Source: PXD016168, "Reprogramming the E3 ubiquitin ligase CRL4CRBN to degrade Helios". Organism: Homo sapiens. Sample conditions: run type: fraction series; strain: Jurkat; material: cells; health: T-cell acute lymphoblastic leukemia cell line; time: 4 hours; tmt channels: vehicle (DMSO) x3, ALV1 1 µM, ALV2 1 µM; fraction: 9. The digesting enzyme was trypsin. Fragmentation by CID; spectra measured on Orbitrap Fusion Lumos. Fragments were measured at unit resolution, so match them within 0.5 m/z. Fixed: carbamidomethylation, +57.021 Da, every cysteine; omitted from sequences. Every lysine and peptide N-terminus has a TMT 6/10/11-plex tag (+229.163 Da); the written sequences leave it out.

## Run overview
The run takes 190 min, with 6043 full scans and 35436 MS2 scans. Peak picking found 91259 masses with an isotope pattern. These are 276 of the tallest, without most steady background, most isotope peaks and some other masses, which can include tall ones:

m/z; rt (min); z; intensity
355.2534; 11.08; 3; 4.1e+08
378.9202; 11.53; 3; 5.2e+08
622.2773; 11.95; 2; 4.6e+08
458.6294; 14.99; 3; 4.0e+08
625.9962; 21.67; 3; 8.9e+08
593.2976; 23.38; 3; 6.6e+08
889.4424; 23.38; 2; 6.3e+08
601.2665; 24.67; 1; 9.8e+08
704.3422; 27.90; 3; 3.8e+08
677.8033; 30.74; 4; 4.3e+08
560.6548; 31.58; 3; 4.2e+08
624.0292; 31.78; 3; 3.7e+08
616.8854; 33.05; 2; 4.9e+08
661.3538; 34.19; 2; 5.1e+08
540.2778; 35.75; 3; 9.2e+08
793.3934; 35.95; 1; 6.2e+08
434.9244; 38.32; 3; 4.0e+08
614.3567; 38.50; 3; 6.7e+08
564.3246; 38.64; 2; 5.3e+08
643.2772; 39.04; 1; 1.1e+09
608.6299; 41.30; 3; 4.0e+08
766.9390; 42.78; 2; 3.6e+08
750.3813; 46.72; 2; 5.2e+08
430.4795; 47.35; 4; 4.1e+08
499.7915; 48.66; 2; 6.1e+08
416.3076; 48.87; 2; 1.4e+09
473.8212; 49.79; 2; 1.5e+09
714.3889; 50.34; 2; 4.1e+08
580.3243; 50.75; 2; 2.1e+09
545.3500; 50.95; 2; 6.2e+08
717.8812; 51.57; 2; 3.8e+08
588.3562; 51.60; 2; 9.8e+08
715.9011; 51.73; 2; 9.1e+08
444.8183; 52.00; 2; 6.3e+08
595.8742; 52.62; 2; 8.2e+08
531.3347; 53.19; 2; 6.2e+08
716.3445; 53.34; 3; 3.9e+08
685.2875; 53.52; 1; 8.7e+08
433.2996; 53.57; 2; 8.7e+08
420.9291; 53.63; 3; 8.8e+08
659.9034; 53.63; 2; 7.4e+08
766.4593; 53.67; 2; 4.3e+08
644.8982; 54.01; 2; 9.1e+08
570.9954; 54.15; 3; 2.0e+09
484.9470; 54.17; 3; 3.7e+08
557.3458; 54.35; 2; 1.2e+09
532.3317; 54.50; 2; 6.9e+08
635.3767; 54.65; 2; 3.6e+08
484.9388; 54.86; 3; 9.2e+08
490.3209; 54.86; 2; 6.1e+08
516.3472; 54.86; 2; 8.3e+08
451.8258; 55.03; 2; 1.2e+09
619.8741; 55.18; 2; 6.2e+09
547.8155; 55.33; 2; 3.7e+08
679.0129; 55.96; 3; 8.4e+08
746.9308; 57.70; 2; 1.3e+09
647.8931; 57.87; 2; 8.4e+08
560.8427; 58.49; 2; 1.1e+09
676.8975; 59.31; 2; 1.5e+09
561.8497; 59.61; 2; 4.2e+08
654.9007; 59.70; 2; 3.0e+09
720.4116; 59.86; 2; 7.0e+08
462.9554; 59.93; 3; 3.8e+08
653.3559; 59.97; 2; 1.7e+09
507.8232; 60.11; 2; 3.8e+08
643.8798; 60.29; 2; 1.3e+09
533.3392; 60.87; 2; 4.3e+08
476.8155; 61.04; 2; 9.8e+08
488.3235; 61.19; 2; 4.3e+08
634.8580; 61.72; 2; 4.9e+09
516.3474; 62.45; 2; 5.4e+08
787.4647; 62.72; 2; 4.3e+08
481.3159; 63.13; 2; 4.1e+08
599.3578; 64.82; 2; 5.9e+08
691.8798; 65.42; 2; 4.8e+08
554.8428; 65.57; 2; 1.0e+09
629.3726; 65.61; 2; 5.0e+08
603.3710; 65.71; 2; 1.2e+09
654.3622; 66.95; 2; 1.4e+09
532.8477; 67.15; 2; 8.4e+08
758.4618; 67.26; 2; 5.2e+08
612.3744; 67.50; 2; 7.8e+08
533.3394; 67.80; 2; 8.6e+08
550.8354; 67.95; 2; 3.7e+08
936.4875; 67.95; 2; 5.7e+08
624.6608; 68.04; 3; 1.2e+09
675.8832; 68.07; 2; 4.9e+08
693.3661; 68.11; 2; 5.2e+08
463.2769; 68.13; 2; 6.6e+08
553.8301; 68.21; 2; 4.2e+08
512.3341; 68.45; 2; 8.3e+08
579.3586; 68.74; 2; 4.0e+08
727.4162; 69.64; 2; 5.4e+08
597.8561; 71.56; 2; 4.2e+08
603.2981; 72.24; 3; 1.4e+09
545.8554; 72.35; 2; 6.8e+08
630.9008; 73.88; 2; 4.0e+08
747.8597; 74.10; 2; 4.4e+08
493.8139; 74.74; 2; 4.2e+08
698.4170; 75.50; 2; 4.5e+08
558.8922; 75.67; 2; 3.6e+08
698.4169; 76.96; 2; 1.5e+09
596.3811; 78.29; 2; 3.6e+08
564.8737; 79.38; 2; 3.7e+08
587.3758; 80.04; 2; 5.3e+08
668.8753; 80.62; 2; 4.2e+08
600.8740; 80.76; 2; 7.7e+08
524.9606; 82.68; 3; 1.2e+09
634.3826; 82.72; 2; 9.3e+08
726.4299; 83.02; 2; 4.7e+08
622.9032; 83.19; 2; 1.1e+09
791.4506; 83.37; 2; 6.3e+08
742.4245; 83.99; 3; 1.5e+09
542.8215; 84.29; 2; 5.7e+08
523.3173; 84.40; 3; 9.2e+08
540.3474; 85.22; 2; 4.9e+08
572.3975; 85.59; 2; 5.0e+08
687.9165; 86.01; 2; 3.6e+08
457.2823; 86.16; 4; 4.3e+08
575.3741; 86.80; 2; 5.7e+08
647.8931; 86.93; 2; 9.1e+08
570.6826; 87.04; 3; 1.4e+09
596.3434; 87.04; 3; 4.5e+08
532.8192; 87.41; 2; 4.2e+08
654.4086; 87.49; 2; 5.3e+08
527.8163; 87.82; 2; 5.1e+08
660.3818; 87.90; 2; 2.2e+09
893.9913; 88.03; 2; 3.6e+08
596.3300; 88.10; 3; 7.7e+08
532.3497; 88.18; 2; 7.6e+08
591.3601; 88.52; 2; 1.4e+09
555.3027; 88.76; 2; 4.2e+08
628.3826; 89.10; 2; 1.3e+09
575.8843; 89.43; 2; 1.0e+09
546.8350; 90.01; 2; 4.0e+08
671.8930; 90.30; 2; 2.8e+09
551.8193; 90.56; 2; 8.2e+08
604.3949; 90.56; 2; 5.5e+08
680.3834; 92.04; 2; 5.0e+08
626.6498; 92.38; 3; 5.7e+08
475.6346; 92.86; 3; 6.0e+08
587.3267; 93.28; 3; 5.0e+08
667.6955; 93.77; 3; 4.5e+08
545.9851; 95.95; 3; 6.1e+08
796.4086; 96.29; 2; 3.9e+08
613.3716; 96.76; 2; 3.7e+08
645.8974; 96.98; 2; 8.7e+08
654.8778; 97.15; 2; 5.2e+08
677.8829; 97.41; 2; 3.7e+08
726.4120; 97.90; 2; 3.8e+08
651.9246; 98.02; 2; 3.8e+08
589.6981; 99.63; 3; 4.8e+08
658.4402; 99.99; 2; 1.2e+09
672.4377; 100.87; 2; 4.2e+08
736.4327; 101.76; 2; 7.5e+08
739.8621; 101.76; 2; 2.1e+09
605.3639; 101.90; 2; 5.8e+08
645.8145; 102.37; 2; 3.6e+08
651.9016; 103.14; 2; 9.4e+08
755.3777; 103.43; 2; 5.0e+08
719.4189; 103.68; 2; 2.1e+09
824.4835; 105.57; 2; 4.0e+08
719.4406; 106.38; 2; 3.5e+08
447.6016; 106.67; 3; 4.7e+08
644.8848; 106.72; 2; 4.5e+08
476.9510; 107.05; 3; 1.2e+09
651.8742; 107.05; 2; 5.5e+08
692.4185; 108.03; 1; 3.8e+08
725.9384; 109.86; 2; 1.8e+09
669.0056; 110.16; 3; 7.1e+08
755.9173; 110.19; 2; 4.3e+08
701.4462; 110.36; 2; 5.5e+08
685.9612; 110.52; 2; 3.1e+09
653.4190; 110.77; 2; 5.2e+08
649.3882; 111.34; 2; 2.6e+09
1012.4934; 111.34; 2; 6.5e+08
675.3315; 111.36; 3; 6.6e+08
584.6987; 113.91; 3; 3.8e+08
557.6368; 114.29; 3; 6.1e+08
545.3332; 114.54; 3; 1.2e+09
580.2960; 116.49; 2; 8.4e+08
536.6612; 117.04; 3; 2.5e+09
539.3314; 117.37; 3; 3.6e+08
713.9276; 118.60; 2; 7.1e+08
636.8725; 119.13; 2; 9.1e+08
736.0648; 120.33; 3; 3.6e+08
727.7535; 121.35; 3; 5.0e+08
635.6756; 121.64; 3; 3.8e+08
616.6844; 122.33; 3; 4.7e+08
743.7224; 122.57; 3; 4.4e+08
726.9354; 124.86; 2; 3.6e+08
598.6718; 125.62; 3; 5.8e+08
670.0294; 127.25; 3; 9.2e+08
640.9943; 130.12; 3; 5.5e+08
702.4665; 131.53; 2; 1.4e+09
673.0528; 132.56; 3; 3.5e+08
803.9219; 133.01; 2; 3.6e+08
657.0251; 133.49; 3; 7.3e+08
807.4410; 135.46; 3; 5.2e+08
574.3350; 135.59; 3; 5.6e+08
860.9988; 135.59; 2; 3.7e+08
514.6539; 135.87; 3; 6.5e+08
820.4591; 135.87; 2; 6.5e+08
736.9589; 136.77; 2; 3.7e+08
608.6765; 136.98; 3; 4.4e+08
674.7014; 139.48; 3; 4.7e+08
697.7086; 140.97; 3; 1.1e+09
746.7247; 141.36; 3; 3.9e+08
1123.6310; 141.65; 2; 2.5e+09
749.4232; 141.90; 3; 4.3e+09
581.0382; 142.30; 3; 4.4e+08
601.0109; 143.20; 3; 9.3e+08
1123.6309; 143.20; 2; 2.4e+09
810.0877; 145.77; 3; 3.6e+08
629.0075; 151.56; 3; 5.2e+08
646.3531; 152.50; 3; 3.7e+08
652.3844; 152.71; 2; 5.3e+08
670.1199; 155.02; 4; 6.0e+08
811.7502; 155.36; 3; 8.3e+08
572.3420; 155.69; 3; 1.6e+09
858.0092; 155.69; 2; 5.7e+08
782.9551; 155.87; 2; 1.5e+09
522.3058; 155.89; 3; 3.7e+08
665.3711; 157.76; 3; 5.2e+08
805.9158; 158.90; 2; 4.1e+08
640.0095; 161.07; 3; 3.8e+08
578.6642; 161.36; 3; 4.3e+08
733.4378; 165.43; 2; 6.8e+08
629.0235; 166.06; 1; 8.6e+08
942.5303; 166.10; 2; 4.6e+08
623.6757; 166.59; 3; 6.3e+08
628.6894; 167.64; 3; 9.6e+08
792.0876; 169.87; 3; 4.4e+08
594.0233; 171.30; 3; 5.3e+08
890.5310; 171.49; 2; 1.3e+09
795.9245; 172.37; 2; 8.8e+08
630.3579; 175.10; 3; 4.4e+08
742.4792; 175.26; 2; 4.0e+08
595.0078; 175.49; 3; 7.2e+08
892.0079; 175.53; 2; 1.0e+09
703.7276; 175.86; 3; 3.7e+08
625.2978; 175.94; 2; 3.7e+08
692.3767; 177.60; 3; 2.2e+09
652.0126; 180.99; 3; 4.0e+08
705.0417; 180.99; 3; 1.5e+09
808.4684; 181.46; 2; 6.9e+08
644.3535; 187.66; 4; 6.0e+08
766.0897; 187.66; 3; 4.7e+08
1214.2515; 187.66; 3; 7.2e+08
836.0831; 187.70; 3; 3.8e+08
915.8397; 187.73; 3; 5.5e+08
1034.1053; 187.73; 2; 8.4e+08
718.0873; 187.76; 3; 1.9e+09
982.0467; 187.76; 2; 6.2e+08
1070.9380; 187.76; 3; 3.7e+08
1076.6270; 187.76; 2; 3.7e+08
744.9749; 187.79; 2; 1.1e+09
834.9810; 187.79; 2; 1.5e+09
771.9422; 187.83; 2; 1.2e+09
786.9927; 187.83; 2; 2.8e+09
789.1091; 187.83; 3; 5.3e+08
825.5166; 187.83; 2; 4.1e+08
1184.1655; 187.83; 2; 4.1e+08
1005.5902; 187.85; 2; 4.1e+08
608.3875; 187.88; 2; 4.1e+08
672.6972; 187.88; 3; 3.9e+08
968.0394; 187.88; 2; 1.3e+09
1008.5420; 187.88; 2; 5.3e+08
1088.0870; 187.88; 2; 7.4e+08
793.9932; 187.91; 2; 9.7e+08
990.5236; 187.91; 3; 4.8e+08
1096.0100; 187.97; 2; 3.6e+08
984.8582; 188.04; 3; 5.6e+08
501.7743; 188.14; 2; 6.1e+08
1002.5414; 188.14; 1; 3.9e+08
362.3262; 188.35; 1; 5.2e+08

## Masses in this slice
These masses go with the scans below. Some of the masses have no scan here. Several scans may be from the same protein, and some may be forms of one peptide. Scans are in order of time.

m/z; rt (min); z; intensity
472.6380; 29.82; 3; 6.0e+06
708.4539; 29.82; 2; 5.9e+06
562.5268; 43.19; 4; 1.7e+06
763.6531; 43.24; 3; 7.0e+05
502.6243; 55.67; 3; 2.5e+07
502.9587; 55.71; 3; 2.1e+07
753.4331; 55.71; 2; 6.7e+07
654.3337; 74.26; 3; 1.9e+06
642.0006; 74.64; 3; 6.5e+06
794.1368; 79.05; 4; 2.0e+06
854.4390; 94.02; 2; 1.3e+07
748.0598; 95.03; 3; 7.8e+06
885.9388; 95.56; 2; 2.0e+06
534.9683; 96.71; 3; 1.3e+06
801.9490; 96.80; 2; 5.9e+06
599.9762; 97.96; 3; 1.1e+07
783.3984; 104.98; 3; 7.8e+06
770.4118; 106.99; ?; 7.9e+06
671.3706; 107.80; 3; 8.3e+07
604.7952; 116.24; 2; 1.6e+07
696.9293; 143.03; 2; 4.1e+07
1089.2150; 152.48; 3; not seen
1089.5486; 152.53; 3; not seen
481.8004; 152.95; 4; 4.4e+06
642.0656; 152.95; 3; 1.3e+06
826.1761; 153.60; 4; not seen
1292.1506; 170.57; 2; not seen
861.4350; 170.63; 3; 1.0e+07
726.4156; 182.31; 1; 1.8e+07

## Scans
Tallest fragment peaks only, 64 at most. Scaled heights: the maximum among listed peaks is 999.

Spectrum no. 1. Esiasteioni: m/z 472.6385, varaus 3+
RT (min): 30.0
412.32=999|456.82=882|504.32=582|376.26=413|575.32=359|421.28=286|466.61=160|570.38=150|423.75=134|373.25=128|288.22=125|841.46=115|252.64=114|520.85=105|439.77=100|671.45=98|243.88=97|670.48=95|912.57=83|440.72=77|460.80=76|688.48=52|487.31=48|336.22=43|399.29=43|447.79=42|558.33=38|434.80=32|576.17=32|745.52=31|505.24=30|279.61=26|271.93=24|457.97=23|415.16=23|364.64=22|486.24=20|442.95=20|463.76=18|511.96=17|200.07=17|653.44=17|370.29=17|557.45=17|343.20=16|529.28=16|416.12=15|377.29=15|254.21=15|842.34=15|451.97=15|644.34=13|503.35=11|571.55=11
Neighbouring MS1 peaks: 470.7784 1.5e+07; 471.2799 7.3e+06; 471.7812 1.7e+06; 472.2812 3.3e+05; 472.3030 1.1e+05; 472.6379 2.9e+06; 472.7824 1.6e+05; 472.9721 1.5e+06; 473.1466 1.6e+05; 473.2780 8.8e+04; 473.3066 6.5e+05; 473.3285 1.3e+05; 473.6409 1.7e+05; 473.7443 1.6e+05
Possible identities: {"WRRIAQK": "98%"}
Annotation: 376.26: y1 +K; 504.32: y2 +Q; 252.64: y2^2+; 575.32: y3 +A; 288.22: y3^2+; 688.48: y4 +I; 364.64: b3^2+ +WRR; 841.46: b4 +I; 421.28: b4^2+; 912.57: b5 +A; 456.82: b5^2+; 520.85: b6^2+ +Q; 486.24: y2-H2O; 487.31: y2-NH3; 558.33: y3-NH3; 671.45: y4-NH3; 412.32: b4-H2O^2+; 447.79: b5-H2O^2+; 466.61: precursor-H2O^3+; 377.29: y1 isotope; 505.24: y2 isotope; 576.17: y3 isotope; 842.34: b4 isotope

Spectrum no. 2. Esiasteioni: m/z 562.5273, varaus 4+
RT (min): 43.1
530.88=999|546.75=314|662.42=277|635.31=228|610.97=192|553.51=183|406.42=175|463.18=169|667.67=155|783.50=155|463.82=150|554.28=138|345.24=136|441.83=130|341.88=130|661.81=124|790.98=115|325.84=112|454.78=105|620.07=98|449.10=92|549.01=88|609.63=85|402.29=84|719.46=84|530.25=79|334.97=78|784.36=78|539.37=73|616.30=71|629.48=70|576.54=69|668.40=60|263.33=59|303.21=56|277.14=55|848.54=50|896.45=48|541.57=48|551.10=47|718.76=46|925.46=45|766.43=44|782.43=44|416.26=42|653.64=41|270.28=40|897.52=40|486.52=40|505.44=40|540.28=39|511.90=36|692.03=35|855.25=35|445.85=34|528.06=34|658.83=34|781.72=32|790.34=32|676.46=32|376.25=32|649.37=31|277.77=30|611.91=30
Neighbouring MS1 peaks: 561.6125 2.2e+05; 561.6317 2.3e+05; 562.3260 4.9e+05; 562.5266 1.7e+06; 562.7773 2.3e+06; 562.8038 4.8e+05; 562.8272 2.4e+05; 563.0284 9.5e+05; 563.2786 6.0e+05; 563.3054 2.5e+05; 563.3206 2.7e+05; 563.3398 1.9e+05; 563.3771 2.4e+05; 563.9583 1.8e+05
Possible identities: {"DAHEENPESILDEHVQR": "99%"}
Annotation: 303.21: y2 +QR; 402.29: y3 +V; 539.37: y4 +H; 668.40: y5 +E; 896.45: y7 +LD; 449.10: y7^2+; 505.44: y8^2+ +I; 549.01: y9^2+ +S; 661.81: y11^2+ +PE; 441.83: y11^3+; 635.31: y16^3+; 345.24: b1 +D; 416.26: b2 +A; 553.51: b3 +H; 341.88: b4^2+ +E; 406.42: b5^2+ +E; 925.46: b6 +N; 463.18: b6^2+; 620.07: b9^2+ +PES; 676.46: b10^2+ +I; 610.97: b9-H2O^2+; 667.67: b10-H2O^2+; 783.50: y6 or y13^2+

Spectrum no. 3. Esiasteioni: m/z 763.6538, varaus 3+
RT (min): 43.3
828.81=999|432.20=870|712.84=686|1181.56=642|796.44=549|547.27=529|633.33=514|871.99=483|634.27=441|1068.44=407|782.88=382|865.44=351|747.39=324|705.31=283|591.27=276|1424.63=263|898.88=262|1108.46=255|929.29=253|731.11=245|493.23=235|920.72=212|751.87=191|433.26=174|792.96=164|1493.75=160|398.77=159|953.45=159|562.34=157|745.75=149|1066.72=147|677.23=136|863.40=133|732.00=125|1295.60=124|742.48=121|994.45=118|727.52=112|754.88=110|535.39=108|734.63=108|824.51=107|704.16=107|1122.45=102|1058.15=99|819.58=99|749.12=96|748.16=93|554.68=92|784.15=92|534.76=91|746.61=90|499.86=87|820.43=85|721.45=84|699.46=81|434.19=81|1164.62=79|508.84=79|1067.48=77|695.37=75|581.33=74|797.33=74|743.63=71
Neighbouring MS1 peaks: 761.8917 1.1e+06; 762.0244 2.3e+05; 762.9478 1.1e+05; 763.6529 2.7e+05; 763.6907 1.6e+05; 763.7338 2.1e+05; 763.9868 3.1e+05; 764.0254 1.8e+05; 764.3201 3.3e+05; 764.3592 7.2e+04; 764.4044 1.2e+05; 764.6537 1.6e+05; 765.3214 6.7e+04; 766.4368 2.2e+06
Possible identities: {"GTFCEEDINECASDPCR": "99%"}
Annotation: 432.20: y3 +PCR; 547.27: y4 +D; 634.27: y5 +S; 705.31: y6 +A; 865.44: y7 +C; 994.45: y8 +E; 1108.46: y9 +N; 554.68: y9^2+; 535.39: b3 +GTF; 695.37: b4 +C; 824.51: b5 +E; 953.45: b6 +E; 1068.44: b7 +D; 1181.56: b8 +I; 591.27: b8^2+; 1295.60: b9 +N; 1424.63: b10 +E; 712.84: b10^2+; 792.96: b11^2+ +C; 828.81: b12^2+ +A; 871.99: b13^2+ +S; 929.29: b14^2+ +D; 1058.15: b16^2+ +PC; 819.58: b12-H2O^2+; 796.44: a5; 433.26: y3 isotope

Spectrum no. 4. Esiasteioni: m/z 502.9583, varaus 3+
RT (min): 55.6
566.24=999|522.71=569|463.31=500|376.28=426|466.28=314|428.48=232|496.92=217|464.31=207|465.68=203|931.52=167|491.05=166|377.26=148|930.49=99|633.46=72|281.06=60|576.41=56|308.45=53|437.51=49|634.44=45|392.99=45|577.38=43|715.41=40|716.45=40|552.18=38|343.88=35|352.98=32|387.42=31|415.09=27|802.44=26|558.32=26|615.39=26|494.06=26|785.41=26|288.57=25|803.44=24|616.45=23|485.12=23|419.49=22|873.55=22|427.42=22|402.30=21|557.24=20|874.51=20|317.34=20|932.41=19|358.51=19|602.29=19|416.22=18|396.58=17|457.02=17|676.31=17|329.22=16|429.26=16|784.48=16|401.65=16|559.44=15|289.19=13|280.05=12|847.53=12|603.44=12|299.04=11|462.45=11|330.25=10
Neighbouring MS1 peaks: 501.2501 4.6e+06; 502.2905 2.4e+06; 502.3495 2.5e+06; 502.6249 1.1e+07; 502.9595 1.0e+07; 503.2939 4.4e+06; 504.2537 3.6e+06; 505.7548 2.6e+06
Possible identities: {"ENELSAGLSK at M+1": "99%"}
Annotation: 376.28: y1 +K; 463.31: y2 +S; 576.41: y3 +L; 633.46: y4 +G; 352.98: y5^2+ +A; 715.41: b4; 802.44: b5 +S; 873.55: b6 +A; 930.49: b7 +G; 465.68: b7^2+; 522.71: b8^2+ +L; 566.24: b9^2+ +S; 615.39: y4-H2O; 785.41: b5-NH3; 428.48: b6-H2O^2+; 496.92: precursor-H2O^3+; 377.26: y1 isotope; 464.31: y2 isotope

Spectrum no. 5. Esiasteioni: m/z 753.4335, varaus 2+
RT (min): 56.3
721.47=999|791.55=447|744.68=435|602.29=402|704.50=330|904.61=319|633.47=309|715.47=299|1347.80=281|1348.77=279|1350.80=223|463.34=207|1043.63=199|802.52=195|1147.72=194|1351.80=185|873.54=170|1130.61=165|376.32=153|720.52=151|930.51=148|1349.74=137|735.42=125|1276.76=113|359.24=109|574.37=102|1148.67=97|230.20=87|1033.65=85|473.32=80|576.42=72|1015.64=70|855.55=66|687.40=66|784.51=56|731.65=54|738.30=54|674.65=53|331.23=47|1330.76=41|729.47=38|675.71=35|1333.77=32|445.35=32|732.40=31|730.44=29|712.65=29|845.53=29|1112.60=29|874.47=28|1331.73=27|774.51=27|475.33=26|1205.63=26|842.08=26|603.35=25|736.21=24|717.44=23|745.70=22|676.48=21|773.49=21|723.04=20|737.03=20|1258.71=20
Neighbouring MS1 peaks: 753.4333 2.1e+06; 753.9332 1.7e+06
Possible identities: {"ENELSAGLSK": "99%"}
Annotation: 376.32: y1 +K; 463.34: y2 +S; 576.42: y3 +L; 633.47: y4 +G; 704.50: y5 +A; 791.55: y6 +S; 904.61: y7 +L; 1033.65: y8 +E; 1147.72: y9 +N; 359.24: b1 +E; 473.32: b2 +N; 602.29: b3 +E; 715.47: b4 +L; 802.52: b5 +S; 873.54: b6 +A; 930.51: b7 +G; 1043.63: b8 +L; 1130.61: b9 +S; 773.49: y6-H2O; 784.51: b5-H2O; 855.55: b6-H2O; 1112.60: b9-H2O; 331.23: a1; 574.37: a3; 845.53: a6; 744.68: precursor-H2O^2+; 603.35: b3 isotope; 874.47: b6 isotope; 1148.67: y9 isotope

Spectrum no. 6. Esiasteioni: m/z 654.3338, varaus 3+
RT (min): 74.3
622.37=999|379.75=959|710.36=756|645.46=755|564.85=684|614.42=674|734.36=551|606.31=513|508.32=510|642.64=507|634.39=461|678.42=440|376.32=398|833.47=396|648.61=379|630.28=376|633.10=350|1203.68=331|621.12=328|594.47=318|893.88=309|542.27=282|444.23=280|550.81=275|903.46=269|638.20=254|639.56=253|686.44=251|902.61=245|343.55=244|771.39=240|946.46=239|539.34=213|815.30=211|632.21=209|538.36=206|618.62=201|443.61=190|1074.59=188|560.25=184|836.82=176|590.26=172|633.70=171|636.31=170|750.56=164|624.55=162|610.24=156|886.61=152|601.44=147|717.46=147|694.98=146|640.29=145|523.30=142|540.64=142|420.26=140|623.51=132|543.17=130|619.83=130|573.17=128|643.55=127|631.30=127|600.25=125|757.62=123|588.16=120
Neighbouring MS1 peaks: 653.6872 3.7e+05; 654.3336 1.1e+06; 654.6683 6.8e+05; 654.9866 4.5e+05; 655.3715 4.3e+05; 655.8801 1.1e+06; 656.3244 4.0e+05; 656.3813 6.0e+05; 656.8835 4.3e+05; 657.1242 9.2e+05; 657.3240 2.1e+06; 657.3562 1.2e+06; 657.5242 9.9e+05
Possible identities: {"REQDEQLVQWMNR": "99%"}
Annotation: 420.26: y3 +MNR; 606.31: y4 +W; 734.36: y5 +Q; 833.47: y6 +V; 946.46: y7 +L; 1074.59: y8 +Q; 1203.68: y9 +E; 379.75: b4^2+; 444.23: b5^2+ +E; 508.32: b6^2+ +Q; 564.85: b7^2+ +L; 614.42: b8^2+ +V; 678.42: b9^2+ +Q; 771.39: b10^2+ +W; 836.82: b11^2+ +M; 893.88: b12^2+ +N; 648.61: precursor-H2O^3+

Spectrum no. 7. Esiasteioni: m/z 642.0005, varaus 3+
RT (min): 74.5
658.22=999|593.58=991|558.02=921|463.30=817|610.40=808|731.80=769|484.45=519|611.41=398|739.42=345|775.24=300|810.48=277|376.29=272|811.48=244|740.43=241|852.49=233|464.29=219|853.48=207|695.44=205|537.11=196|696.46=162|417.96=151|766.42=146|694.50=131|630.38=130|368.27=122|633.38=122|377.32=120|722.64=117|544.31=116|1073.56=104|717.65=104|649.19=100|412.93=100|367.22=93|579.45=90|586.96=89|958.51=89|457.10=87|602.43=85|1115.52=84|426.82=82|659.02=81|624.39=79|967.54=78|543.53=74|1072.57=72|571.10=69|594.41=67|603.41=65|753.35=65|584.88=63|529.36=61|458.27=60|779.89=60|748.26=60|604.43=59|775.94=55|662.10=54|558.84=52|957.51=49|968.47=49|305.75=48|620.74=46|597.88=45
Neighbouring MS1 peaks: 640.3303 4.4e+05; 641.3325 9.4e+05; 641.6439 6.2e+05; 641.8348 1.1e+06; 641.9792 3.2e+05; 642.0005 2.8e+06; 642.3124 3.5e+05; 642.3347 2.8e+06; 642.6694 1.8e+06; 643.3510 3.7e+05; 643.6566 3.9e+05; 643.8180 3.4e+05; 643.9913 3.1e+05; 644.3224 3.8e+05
Possible identities: {"HPDSSVN[Deamidated]FAEFSK": "99%"}
Annotation: 376.29: y1 +K; 463.30: y2 +S; 610.40: y3 +F; 305.75: y3^2+; 739.42: y4 +E; 810.48: y5 +A; 957.51: y6 +F; 1072.57: y7 +N[Deamidated]; 537.11: y7^2+; 367.22: b1 +H; 579.45: b3 +PD; 753.35: b5 +SS; 852.49: b6 +V; 426.82: b6^2+; 967.54: b7 +N[Deamidated]; 484.45: b7^2+; 558.02: b8^2+ +F; 593.58: b9^2+ +A; 658.22: b10^2+ +E; 731.80: b11^2+ +F; 775.24: b12^2+ +S; 417.96: b6-H2O^2+; 611.41: y3 isotope; 968.47: b7 isotope

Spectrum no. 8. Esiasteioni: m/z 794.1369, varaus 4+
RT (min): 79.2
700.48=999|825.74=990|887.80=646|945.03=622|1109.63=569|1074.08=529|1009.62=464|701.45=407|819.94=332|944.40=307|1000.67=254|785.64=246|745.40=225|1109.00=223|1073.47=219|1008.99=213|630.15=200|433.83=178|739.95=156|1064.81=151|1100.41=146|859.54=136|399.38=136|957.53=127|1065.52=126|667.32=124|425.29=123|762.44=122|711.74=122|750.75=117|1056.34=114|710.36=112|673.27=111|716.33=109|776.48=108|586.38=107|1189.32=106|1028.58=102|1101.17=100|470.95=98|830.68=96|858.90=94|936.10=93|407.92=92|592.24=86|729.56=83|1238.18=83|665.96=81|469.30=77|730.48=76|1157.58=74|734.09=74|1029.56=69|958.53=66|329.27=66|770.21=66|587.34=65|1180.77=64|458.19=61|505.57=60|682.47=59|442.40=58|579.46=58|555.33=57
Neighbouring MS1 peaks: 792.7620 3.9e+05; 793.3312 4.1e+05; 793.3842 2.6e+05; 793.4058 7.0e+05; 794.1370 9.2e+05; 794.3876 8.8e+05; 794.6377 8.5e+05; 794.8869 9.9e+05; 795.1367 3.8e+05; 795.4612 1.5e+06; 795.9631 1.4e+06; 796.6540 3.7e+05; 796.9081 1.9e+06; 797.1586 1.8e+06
Possible identities: {"VIGSNPCAEENGGCSHLCLYRPQGLR": "99%"}
Annotation: 830.68: y13^2+; 858.90: y14^2+ +G; 887.80: y15^2+ +G; 592.24: y15^3+; 944.40: y16^2+ +N; 630.15: y16^3+; 1008.99: y17^2+ +E; 673.27: y17^3+; 1073.47: y18^2+ +E; 716.33: y18^3+; 1109.00: y19^2+ +A; 739.95: y19^3+; 1189.32: y20^2+ +C; 825.74: y21^3+ +P; 329.27: b1 +V; 442.40: b2 +I; 586.38: b4 +GS; 700.48: b5 +N; 957.53: b7 +PC; 1028.58: b8 +A; 1157.58: b9 +E; 579.46: b9^2+; 682.47: b5-H2O; 701.45: b5 isotope; 958.53: b7 isotope; 1029.56: b8 isotope

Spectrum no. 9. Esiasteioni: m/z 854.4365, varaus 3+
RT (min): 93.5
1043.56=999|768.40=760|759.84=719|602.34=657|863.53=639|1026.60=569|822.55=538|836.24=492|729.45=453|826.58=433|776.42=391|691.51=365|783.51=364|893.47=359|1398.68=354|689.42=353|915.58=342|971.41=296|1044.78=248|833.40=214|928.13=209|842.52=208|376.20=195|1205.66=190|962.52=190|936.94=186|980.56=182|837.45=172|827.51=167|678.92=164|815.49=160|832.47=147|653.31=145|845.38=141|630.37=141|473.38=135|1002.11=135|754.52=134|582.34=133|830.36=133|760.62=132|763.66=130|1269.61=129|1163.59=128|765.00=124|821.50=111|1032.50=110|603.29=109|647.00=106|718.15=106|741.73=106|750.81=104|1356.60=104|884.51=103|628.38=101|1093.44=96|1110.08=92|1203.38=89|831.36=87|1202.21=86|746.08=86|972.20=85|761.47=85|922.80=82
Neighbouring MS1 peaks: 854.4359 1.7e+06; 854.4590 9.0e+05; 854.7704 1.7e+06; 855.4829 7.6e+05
Possible identities: {"LSEAVWQPEEHYSSSPEK": "99%"}
Annotation: 376.20: y1 +K; 602.34: y3 +PE; 689.42: y4 +S; 776.42: y5 +S; 863.53: y6 +S; 1026.60: y7 +Y; 1163.59: y8 +H; 582.34: y8^2+; 647.00: y9^2+ +E; 759.84: y11^2+ +PE; 1002.11: y15^2+; 1110.08: y17^2+ +SE; 630.37: b4; 729.45: b5 +V; 915.58: b6 +W; 1043.56: b7 +Q; 1269.61: b9 +PE; 1398.68: b10 +E; 768.40: b11^2+ +H; 893.47: b13^2+ +YS; 936.94: b14^2+ +S; 980.56: b15^2+ +S; 1093.44: b17^2+ +PE; 884.51: b13-H2O^2+; 928.13: b14-H2O^2+; 603.29: y3 isotope

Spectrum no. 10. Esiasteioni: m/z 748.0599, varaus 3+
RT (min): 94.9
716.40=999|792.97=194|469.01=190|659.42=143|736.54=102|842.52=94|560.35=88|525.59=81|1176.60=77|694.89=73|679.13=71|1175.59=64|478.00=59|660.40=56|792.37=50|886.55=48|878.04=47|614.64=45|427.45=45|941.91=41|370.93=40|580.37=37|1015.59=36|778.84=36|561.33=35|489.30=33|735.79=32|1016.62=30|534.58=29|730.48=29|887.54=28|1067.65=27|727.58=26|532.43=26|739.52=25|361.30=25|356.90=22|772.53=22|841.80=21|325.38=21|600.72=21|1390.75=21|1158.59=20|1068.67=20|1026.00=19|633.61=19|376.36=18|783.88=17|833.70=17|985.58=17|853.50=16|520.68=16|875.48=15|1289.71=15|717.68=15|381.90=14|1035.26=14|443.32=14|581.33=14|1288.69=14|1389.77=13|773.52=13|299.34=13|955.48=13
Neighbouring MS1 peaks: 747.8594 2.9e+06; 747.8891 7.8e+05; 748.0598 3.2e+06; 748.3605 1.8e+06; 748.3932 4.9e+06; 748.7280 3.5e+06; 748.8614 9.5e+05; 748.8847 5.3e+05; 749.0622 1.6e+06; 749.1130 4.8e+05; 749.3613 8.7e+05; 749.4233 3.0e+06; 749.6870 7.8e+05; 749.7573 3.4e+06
Possible identities: {"VNHCLTICENIVAQSVR": "99%"}
Annotation: 361.30: y3 +SVR; 489.30: y4 +Q; 560.35: y5 +A; 659.42: y6 +V; 772.53: y7 +I; 886.55: y8 +N; 1015.59: y9 +E; 1175.59: y10 +C; 1288.69: y11 +I; 1389.77: y12 +T; 443.32: b2 +VN; 580.37: b3 +H; 370.93: b4^2+ +C; 853.50: b5 +L; 427.45: b5^2+; 478.00: b6^2+ +T; 1067.65: b7 +I; 735.79: b10^2+ +CEN; 792.37: b11^2+ +I; 1158.59: y10-NH3; 469.01: b6-H2O^2+; 525.59: b7-H2O^2+; 561.33: y5 isotope; 581.33: b3 isotope; 660.40: y6 isotope; 773.52: y7 isotope; 887.54: y8 isotope; 1068.67: b7 isotope

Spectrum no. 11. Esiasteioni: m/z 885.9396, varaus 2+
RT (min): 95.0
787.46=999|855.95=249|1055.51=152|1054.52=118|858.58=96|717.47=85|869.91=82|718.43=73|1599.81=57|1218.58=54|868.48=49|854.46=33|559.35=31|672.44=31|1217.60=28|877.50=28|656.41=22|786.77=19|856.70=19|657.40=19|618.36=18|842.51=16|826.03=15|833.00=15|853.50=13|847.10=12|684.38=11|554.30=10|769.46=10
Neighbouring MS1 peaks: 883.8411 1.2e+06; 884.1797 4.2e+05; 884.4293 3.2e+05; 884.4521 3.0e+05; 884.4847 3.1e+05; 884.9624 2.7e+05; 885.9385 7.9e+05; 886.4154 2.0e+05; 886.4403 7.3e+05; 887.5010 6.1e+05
Possible identities: no confident match

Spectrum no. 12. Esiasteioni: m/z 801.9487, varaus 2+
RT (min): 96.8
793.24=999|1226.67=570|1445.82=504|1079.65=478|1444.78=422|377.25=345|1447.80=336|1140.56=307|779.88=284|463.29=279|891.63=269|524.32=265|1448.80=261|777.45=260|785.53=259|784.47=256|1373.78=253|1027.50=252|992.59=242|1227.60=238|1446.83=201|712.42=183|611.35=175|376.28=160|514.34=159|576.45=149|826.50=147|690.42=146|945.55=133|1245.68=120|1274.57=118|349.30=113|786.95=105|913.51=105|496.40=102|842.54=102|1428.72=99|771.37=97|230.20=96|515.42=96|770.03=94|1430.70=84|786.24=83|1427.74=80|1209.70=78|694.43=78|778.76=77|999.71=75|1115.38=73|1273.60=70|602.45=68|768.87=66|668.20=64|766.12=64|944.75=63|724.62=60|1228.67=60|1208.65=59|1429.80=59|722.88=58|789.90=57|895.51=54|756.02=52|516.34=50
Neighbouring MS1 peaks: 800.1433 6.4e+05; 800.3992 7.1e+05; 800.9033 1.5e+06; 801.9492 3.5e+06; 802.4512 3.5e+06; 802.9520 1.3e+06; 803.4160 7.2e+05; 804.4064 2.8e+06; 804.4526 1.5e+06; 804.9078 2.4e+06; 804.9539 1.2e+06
Possible identities: {"FFSTNSNLSK": "99%"}
Annotation: 376.28: y1 +K; 463.29: y2 +S; 576.45: y3 +L; 690.42: y4 +N; 777.45: y5 +S; 891.63: y6 +N; 992.59: y7 +T; 1079.65: y8 +S; 1226.67: y9 +F; 377.25: b1 +F; 524.32: b2 +F; 611.35: b3 +S; 712.42: b4 +T; 826.50: b5 +N; 913.51: b6 +S; 1027.50: b7 +N; 1140.56: b8 +L; 1208.65: y9-H2O; 694.43: b4-H2O; 895.51: b6-H2O; 349.30: a1; 496.40: a2; 793.24: precursor-H2O^2+

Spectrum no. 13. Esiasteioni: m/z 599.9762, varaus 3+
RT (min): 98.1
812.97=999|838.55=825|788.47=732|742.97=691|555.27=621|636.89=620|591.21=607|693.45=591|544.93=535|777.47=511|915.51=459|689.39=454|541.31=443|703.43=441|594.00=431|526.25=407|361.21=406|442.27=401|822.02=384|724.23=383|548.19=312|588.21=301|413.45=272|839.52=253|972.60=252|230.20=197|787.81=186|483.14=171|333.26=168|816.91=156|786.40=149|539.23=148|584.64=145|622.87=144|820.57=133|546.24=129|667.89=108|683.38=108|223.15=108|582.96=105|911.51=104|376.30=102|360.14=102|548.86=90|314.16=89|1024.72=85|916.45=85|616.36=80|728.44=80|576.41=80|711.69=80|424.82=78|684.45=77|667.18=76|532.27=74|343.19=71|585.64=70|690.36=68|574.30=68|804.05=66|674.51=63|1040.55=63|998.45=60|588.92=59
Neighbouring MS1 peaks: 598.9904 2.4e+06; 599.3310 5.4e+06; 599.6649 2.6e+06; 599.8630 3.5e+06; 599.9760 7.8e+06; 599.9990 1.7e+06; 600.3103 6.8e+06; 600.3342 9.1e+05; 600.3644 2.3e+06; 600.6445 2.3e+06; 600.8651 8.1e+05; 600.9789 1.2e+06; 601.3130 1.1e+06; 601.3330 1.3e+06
Possible identities: {"LSWSPDGHYLVSAH": "99%"}
Annotation: 314.16: y3 +SAH; 526.25: y5 +LV; 689.39: y6 +Y; 442.27: y8^2+ +GH; 998.45: y9 +D; 548.19: y10^2+ +P; 728.44: y13^2+ +SWS; 343.19: b1 +L; 616.36: b3 +SW; 703.43: b4 +S; 915.51: b6 +PD; 972.60: b7 +G; 555.27: b8^2+ +H; 636.89: b9^2+ +Y; 693.45: b10^2+ +L; 742.97: b11^2+ +V; 786.40: b12^2+ +S; 822.02: b13^2+ +A; 582.96: y11-H2O^2+; 546.24: b8-H2O^2+; 777.47: b12-H2O^2+; 812.97: b13-H2O^2+; 594.00: precursor-H2O^3+; 690.36: y6 isotope; 916.45: b6 isotope

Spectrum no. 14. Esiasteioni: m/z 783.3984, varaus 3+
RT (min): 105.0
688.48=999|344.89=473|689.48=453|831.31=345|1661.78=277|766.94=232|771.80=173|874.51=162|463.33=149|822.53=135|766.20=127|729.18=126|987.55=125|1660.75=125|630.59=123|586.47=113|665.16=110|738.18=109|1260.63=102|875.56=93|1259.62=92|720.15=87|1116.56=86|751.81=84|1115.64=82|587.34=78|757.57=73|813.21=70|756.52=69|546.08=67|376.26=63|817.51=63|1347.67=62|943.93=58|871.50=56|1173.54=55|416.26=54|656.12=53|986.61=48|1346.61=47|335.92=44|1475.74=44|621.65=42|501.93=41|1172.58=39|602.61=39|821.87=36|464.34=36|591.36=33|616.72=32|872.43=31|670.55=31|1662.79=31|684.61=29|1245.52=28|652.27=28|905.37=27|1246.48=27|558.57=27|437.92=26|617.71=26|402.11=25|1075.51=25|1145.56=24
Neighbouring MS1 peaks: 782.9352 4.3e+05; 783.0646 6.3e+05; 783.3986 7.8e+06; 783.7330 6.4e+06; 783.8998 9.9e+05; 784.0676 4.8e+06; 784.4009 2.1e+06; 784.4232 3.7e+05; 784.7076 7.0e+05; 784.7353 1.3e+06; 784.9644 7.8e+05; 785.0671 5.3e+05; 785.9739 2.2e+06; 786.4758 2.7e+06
Possible identities: {"WGLGLDDEGSSQGEPQSK": "99%"}
Annotation: 376.26: y1 +K; 463.33: y2 +S; 591.36: y3 +Q; 688.48: y4 +P; 344.89: y4^2+; 817.51: y5 +E; 874.51: y6 +G; 437.92: y6^2+; 501.93: y7^2+ +Q; 416.26: b1 +W; 586.47: b3 +GL; 756.52: b5 +GL; 871.50: b6 +D; 986.61: b7 +D; 1115.64: b8 +E; 1172.58: b9 +G; 1259.62: b10 +S; 630.59: b10^2+; 1346.61: b11 +S; 738.18: b12^2+ +Q; 766.20: b13^2+ +G; 1660.75: b14 +E; 831.31: b14^2+; 757.57: b13-H2O^2+; 821.87: b14-H2O^2+; 464.34: y2 isotope; 689.48: y4 isotope; 872.43: b6 isotope; 875.56: y6 isotope

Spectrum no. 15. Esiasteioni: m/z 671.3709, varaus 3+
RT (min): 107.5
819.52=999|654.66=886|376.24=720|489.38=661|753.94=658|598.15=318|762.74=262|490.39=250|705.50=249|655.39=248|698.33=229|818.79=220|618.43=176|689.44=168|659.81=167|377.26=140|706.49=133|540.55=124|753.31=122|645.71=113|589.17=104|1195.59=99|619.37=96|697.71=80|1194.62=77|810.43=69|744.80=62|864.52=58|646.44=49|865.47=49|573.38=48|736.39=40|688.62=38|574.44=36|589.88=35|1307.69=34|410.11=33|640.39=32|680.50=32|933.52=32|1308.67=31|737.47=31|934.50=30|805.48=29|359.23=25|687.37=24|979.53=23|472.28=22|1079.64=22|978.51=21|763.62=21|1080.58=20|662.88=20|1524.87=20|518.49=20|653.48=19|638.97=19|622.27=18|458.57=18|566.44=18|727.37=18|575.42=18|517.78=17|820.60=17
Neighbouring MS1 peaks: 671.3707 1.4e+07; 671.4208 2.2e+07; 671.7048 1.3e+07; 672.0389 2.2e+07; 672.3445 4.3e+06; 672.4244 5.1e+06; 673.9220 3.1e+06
Possible identities: {"ELTYQNTDLSEIK": "99%"}
Annotation: 376.24: y1 +K; 489.38: y2 +I; 618.43: y3 +E; 705.50: y4 +S; 933.52: y6 +DL; 472.28: b2 +EL; 573.38: b3 +T; 736.39: b4 +Y; 864.52: b5 +Q; 978.51: b6 +N; 1079.64: b7 +T; 540.55: b7^2+; 1194.62: b8 +D; 598.15: b8^2+; 1307.69: b9 +L; 654.66: b9^2+; 698.33: b10^2+ +S; 762.74: b11^2+ +E; 687.37: y4-H2O; 753.31: b11-H2O^2+; 377.26: y1 isotope; 490.39: y2 isotope; 706.49: y4 isotope; 1308.67: b9 isotope

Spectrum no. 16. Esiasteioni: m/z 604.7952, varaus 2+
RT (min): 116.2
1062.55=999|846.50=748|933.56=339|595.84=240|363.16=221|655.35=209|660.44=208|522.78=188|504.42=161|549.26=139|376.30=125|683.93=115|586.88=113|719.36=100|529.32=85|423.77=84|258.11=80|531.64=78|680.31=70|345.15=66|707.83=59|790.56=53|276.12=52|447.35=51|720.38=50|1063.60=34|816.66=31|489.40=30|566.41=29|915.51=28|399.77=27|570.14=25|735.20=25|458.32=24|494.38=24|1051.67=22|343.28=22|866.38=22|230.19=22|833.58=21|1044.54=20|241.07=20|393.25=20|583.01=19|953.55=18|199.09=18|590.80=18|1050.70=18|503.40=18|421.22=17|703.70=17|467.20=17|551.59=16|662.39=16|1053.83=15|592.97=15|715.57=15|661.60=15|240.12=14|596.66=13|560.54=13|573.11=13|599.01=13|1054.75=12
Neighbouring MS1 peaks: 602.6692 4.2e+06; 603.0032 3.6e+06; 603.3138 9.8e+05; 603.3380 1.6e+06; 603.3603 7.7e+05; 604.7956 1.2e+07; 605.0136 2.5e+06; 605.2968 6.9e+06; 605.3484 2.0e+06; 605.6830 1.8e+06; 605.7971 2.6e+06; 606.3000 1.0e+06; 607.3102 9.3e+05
Possible identities: {"LGEMWSEQ": "99%"}
Annotation: 276.12: y2 +EQ; 363.16: y3 +S; 549.26: y4 +W; 680.31: y5 +M; 866.38: y7 +GE; 343.28: b1 +L; 529.32: b3 +GE; 660.44: b4 +M; 846.50: b5 +W; 933.56: b6 +S; 1062.55: b7 +E; 258.11: y2-H2O; 345.15: y3-H2O; 915.51: b6-H2O; 1044.54: b7-H2O; 595.84: precursor-H2O^2+; 661.60: b4 isotope; 1063.60: b7 isotope

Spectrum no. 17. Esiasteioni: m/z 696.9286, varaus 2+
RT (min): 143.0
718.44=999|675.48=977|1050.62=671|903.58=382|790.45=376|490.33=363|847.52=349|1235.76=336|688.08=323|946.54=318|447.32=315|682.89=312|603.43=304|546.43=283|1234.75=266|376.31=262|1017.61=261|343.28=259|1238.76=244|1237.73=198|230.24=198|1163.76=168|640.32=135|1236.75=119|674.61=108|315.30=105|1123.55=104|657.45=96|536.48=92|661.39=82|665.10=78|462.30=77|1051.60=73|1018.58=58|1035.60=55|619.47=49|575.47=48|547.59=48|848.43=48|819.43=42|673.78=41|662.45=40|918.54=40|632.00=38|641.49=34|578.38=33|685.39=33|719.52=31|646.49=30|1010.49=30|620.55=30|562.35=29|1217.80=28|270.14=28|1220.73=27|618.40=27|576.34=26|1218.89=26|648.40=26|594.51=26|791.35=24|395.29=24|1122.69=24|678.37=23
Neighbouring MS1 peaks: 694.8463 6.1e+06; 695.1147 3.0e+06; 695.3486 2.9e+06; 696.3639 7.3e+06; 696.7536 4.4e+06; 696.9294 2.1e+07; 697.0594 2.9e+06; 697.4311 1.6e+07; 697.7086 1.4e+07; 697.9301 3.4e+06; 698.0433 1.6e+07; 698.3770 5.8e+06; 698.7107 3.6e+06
Possible identities: {"LFLDEVAK": "99%"}
Annotation: 376.31: y1 +K; 447.32: y2 +A; 546.43: y3 +V; 675.48: y4 +E; 790.45: y5 +D; 903.58: y6 +L; 1050.62: y7 +F; 343.28: b1 +L; 490.33: b2 +F; 603.43: b3 +L; 718.44: b4 +D; 847.52: b5 +E; 946.54: b6 +V; 1017.61: b7 +A; 657.45: y4-H2O; 315.30: a1; 462.30: a2; 575.47: a3; 918.54: a6; 688.08: precursor-H2O^2+; 547.59: y3 isotope; 719.52: b4 isotope; 791.35: y5 isotope; 848.43: b5 isotope; 1018.58: b7 isotope; 1051.60: y7 isotope

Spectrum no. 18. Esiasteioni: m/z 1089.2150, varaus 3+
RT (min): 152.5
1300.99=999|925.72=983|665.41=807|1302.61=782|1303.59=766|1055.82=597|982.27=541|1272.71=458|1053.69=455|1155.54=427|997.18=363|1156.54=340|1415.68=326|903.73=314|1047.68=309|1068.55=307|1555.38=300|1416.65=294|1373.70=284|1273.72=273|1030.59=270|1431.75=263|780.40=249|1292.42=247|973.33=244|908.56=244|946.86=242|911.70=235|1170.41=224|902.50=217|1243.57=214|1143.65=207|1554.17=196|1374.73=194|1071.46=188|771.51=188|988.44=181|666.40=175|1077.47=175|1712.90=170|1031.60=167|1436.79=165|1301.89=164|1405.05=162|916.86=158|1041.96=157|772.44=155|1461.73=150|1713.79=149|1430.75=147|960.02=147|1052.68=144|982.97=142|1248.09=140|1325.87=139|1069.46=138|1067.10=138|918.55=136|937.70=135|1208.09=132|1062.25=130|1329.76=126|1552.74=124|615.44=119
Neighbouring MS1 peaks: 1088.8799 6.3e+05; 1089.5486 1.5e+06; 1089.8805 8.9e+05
Possible identities: {"NIGTGVMQIETGPAN[Deamidated]HIFSCGADGTMK": "80%", "NIGTGVMQIETGPANHIFSCGADGTMK at M+1": "10%"}
Annotation under the best match: 665.41: y4; 780.40: y5 +D; 908.56: y7 +GA; 1068.55: y8 +C; 1155.54: y9 +S; 1302.61: y10 +F; 1415.68: y11 +I; 1552.74: y12 +H; 918.55: y15^2+ +PAN[Deamidated]; 946.86: y16^2+ +G; 997.18: y17^2+ +T; 1062.25: y18^2+ +E; 1248.09: y21^2+ +MQI; 1405.05: y25^2+; 1461.73: y26^2+ +I; 615.44: b4; 771.51: b6 +GV; 902.50: b7 +M; 1030.59: b8 +Q; 1143.65: b9 +I; 1272.71: b10 +E; 1373.70: b11 +T; 1430.75: b12 +G; 925.72: b16^2+; 982.27: b17^2+ +I; 1055.82: b18^2+ +F; 1208.09: b21^2+ +SCG; 1243.57: b22^2+ +A; 1300.99: b23^2+ +D; 1329.76: b24^2+ +G; 988.44: y17-H2O^2+; 1436.79: b26-H2O^2+; 666.40: y4 isotope; 1031.60: b8 isotope; 1069.46: y8 isotope; 1156.54: y9 isotope; 1273.72: b10 isotope; 1303.59: y10 isotope; 1374.73: b11 isotope; 1416.65: y11 isotope

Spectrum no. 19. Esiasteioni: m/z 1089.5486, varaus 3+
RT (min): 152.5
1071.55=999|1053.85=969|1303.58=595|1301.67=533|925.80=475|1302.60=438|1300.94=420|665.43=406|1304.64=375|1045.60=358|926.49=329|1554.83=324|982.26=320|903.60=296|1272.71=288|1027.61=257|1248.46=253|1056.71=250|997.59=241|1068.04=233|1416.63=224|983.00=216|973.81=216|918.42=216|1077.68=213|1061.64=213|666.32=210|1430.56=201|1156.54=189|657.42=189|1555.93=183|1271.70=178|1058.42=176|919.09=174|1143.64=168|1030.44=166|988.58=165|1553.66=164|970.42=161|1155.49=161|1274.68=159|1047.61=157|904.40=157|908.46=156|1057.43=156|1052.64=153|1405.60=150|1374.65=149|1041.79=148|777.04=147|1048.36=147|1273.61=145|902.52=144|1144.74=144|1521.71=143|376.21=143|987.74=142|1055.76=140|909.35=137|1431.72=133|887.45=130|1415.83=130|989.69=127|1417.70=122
Possible identities: {"NIGTGVMQIETGPANHIFSCGADGTMK at M+2": "85%", "NIGTGVMQIETGPAN[Deamidated]HIFSCGADGTMK at M+1": "10%"}
Annotation under the best match: 376.21: y1 +K; 665.43: y4 +GTM; 908.46: y7 +GAD; 1155.49: y9 +SC; 1415.83: y11 +IF; 777.04: y12^2+ +H; 1061.64: y18^2+; 902.52: b7; 1030.44: b8 +Q; 1143.64: b9 +I; 1272.71: b10 +E; 925.80: b16^2+; 982.26: b17^2+ +I; 1055.76: b18^2+ +F; 1300.94: b23^2+; 1052.64: y18-H2O^2+; 666.32: y4 isotope; 1144.74: b9 isotope; 1273.61: b10 isotope

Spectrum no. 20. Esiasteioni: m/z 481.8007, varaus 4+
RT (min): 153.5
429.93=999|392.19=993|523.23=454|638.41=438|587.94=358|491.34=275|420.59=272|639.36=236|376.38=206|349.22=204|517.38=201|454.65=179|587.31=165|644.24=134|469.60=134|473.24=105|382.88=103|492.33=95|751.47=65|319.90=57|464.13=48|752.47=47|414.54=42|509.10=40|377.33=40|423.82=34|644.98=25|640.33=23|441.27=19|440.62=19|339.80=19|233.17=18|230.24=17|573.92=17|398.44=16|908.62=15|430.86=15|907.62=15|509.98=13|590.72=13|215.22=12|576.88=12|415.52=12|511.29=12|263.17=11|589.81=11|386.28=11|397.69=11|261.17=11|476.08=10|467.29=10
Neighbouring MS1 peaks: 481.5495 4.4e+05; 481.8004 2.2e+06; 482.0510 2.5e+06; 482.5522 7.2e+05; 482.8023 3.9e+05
Possible identities: {"RPLVVIHELFDK": "99%"}
Annotation: 376.38: y1 +K; 491.34: y2 +D; 638.41: y3 +F; 319.90: y3^2+; 751.47: y4 +L; 454.65: b6^2+; 523.23: b7^2+ +H; 349.22: b7^3+; 587.31: b8^2+ +E; 392.19: b8^3+; 644.24: b9^2+ +L; 429.93: b9^3+; 517.38: b11^3+ +FD; 377.33: y1 isotope; 492.33: y2 isotope; 639.36: y3 isotope

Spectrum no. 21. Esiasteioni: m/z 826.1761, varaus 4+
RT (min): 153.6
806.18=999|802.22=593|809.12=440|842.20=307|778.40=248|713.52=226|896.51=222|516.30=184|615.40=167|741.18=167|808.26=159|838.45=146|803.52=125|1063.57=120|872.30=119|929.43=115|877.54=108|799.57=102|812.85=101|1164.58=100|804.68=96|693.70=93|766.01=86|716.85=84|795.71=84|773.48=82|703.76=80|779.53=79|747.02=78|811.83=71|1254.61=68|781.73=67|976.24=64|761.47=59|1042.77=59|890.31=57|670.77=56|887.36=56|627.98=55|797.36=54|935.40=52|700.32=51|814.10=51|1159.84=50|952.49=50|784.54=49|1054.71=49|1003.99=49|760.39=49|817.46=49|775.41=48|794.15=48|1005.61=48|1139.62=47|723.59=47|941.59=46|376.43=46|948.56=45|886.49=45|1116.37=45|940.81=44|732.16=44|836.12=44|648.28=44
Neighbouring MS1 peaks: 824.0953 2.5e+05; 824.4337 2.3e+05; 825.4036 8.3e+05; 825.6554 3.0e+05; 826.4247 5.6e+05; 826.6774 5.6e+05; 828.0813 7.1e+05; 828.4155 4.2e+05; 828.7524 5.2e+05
Possible identities: {"TFSASDWGLTHLVVHEQTGEVYVGAVNR": "99%"}
Annotation: 516.30: y5; 615.40: y6 +V; 778.40: y7 +Y; 877.54: y8 +V; 1063.57: y10 +GE; 1164.58: y11 +T; 1003.99: y18^2+; 1054.71: y19^2+ +T; 703.76: y19^3+; 838.45: b6; 716.85: b11^2+; 773.48: b12^2+ +L; 872.30: b14^2+ +VV; 1005.61: b16^2+ +HE; 713.52: b17^3+ +Q; 809.12: b20^3+ +TGE; 842.20: b21^3+ +V; 896.51: b22^3+ +Y; 761.47: y7-NH3; 741.18: y20^3+ or b18-H2O^3+; 779.53: y7 isotope

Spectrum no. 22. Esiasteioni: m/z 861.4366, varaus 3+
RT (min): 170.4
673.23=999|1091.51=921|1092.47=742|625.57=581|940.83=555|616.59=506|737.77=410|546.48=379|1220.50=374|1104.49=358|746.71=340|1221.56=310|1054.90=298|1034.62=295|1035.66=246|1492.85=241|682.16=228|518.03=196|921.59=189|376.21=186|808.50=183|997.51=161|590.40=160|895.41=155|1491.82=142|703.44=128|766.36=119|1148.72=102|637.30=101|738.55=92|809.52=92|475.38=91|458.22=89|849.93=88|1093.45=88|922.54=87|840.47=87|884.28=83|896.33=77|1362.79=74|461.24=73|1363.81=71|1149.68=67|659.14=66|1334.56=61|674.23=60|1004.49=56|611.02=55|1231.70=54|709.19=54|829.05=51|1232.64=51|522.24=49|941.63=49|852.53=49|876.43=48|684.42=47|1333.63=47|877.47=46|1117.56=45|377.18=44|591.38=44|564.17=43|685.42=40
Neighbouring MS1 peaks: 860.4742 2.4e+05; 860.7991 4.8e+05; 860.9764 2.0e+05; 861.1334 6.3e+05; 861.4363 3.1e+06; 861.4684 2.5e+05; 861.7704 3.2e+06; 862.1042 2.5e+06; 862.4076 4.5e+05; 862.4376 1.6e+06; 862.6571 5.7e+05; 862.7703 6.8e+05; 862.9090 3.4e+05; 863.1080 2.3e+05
Possible identities: {"SNTYILINTLEPVEEDAEM[Oxidation]R": "99%"}
Annotation: 522.24: y4; 637.30: y5 +D; 766.36: y6 +E; 895.41: y7 +E; 1091.51: y9 +PV; 546.48: y9^2+; 1220.50: y10 +E; 611.02: y10^2+; 1333.63: y11 +L; 808.50: b5; 921.59: b6 +L; 1034.62: b7 +I; 518.03: b7^2+; 1148.72: b8 +N; 625.57: b9^2+ +T; 1362.79: b10 +L; 682.16: b10^2+; 1491.82: b11 +E; 746.71: b11^2+; 1231.70: b9-H2O; 673.23: b10-H2O^2+; 737.77: b11-H2O^2+; 809.52: b5 isotope; 896.33: y7 isotope; 922.54: b6 isotope; 1035.66: b7 isotope; 1092.47: y9 isotope; 1149.68: b8 isotope; 1221.56: y10 isotope; 1363.81: b10 isotope

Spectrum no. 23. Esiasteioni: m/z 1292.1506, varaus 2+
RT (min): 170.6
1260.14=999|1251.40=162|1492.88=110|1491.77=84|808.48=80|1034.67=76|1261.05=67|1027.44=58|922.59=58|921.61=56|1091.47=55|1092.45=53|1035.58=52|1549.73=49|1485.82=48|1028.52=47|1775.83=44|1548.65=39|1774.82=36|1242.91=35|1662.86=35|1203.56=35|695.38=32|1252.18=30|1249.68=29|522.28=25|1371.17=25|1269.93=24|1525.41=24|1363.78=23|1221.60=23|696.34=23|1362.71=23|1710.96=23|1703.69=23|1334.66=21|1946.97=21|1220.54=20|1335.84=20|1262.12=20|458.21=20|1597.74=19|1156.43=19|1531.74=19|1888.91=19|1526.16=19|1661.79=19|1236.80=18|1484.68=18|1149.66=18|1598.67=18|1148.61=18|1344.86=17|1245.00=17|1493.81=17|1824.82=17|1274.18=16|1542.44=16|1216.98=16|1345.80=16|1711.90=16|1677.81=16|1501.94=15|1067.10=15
Possible identities: {"SNTYILINTLEPVEEDAEM[Oxidation]R at M+1": "90%"}
Annotation: 522.28: y4; 1091.47: y9; 1220.54: y10 +E; 1548.65: y13 +NTL; 1774.82: y15 +LI; 695.38: b4; 808.48: b5 +I; 921.61: b6 +L; 1034.67: b7 +I; 1148.61: b8 +N; 1249.68: b9 +T; 1362.71: b10 +L; 1491.77: b11 +E; 1203.56: y10-NH3; 1221.60: a9; 1035.58: b7 isotope; 1363.78: b10 isotope; 1775.83: y15 isotope

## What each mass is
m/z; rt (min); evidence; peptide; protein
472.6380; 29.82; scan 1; WRRIAQK; HERC2 (or a close relative)
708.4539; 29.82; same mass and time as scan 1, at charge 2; WRRIAQK; HERC2 (or a close relative)
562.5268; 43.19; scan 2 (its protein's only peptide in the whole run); DAHEENPESILDEHVQR; AXIN1 (rests on one peptide)
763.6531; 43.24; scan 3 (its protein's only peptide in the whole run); GTFCEEDINECASDPCR; NOTCH1 (rests on one peptide)
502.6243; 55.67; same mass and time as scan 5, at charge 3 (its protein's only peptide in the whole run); ENELSAGLSK; GMNN (rests on one peptide)
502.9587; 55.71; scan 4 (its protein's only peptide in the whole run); ENELSAGLSK at M+1; GMNN (rests on one peptide)
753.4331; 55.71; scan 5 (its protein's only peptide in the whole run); ENELSAGLSK; GMNN (rests on one peptide)
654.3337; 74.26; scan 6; REQDEQLVQWMNR; HERC2
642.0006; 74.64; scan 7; HPDSSVN[Deamidated]FAEFSK; HMGB2
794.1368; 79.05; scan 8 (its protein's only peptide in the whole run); VIGSNPCAEENGGCSHLCLYRPQGLR; LRP6 (rests on one peptide)
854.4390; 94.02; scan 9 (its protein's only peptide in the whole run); LSEAVWQPEEHYSSSPEK; DMXL1 (rests on one peptide)
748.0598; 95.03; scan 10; VNHCLTICENIVAQSVR; HTT
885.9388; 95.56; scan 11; unassigned; -
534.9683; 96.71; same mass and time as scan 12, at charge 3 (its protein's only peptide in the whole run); FFSTNSNLSK; PRDM15 (rests on one peptide)
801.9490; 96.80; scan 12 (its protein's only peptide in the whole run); FFSTNSNLSK; PRDM15 (rests on one peptide)
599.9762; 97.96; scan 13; LSWSPDGHYLVSAH; HIRA
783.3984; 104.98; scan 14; WGLGLDDEGSSQGEPQSK; CREBBP
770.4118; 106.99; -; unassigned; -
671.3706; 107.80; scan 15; ELTYQNTDLSEIK; LRRFIP1
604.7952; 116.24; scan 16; LGEMWSEQ; HMGB2
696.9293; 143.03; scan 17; LFLDEVAK; HERC2
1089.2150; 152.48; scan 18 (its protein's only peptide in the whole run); NIGTGVMQIETGPAN[Deamidated]HIFSCGADGTMK (uncertain); DMXL1 (rests on one peptide)
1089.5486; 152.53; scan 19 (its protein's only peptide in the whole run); NIGTGVMQIETGPANHIFSCGADGTMK at M+2; DMXL1 (rests on one peptide)
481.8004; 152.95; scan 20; RPLVVIHELFDK; HIRA
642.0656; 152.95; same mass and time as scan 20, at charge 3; RPLVVIHELFDK; HIRA
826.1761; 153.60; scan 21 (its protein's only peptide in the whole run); TFSASDWGLTHLVVHEQTGEVYVGAVNR; PLXNA1 (rests on one peptide)
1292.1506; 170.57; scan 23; SNTYILINTLEPVEEDAEM[Oxidation]R at M+1; NSMCE3
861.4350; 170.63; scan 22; SNTYILINTLEPVEEDAEM[Oxidation]R; NSMCE3
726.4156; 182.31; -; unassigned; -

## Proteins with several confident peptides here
- Scans 1, 6 and 17: 3 peptides of E3 ubiquitin-protein ligase HERC2 (HERC2, O95714). These scans cover residues 1543-1549, 3896-3903 and 3927-3939 of its 4834 residues. 1 of the peptides could also come from a close relative.
- Scans 7 and 16: 2 peptides of High mobility group protein B2 (HMGB2, P26583). These scans cover residues 31-43 and 129-136 of its 209 residues.
- Scans 9, 18 and 19: 2 peptides of DmX-like protein 1 (DMXL1, Q9Y485). These scans cover residues 904-921 and 2978-3004 of its 3027 residues.
- Scans 13 and 20: 2 peptides of Protein HIRA (HIRA, P54198). These scans cover residues 228-241 and 318-329 of its 1017 residues.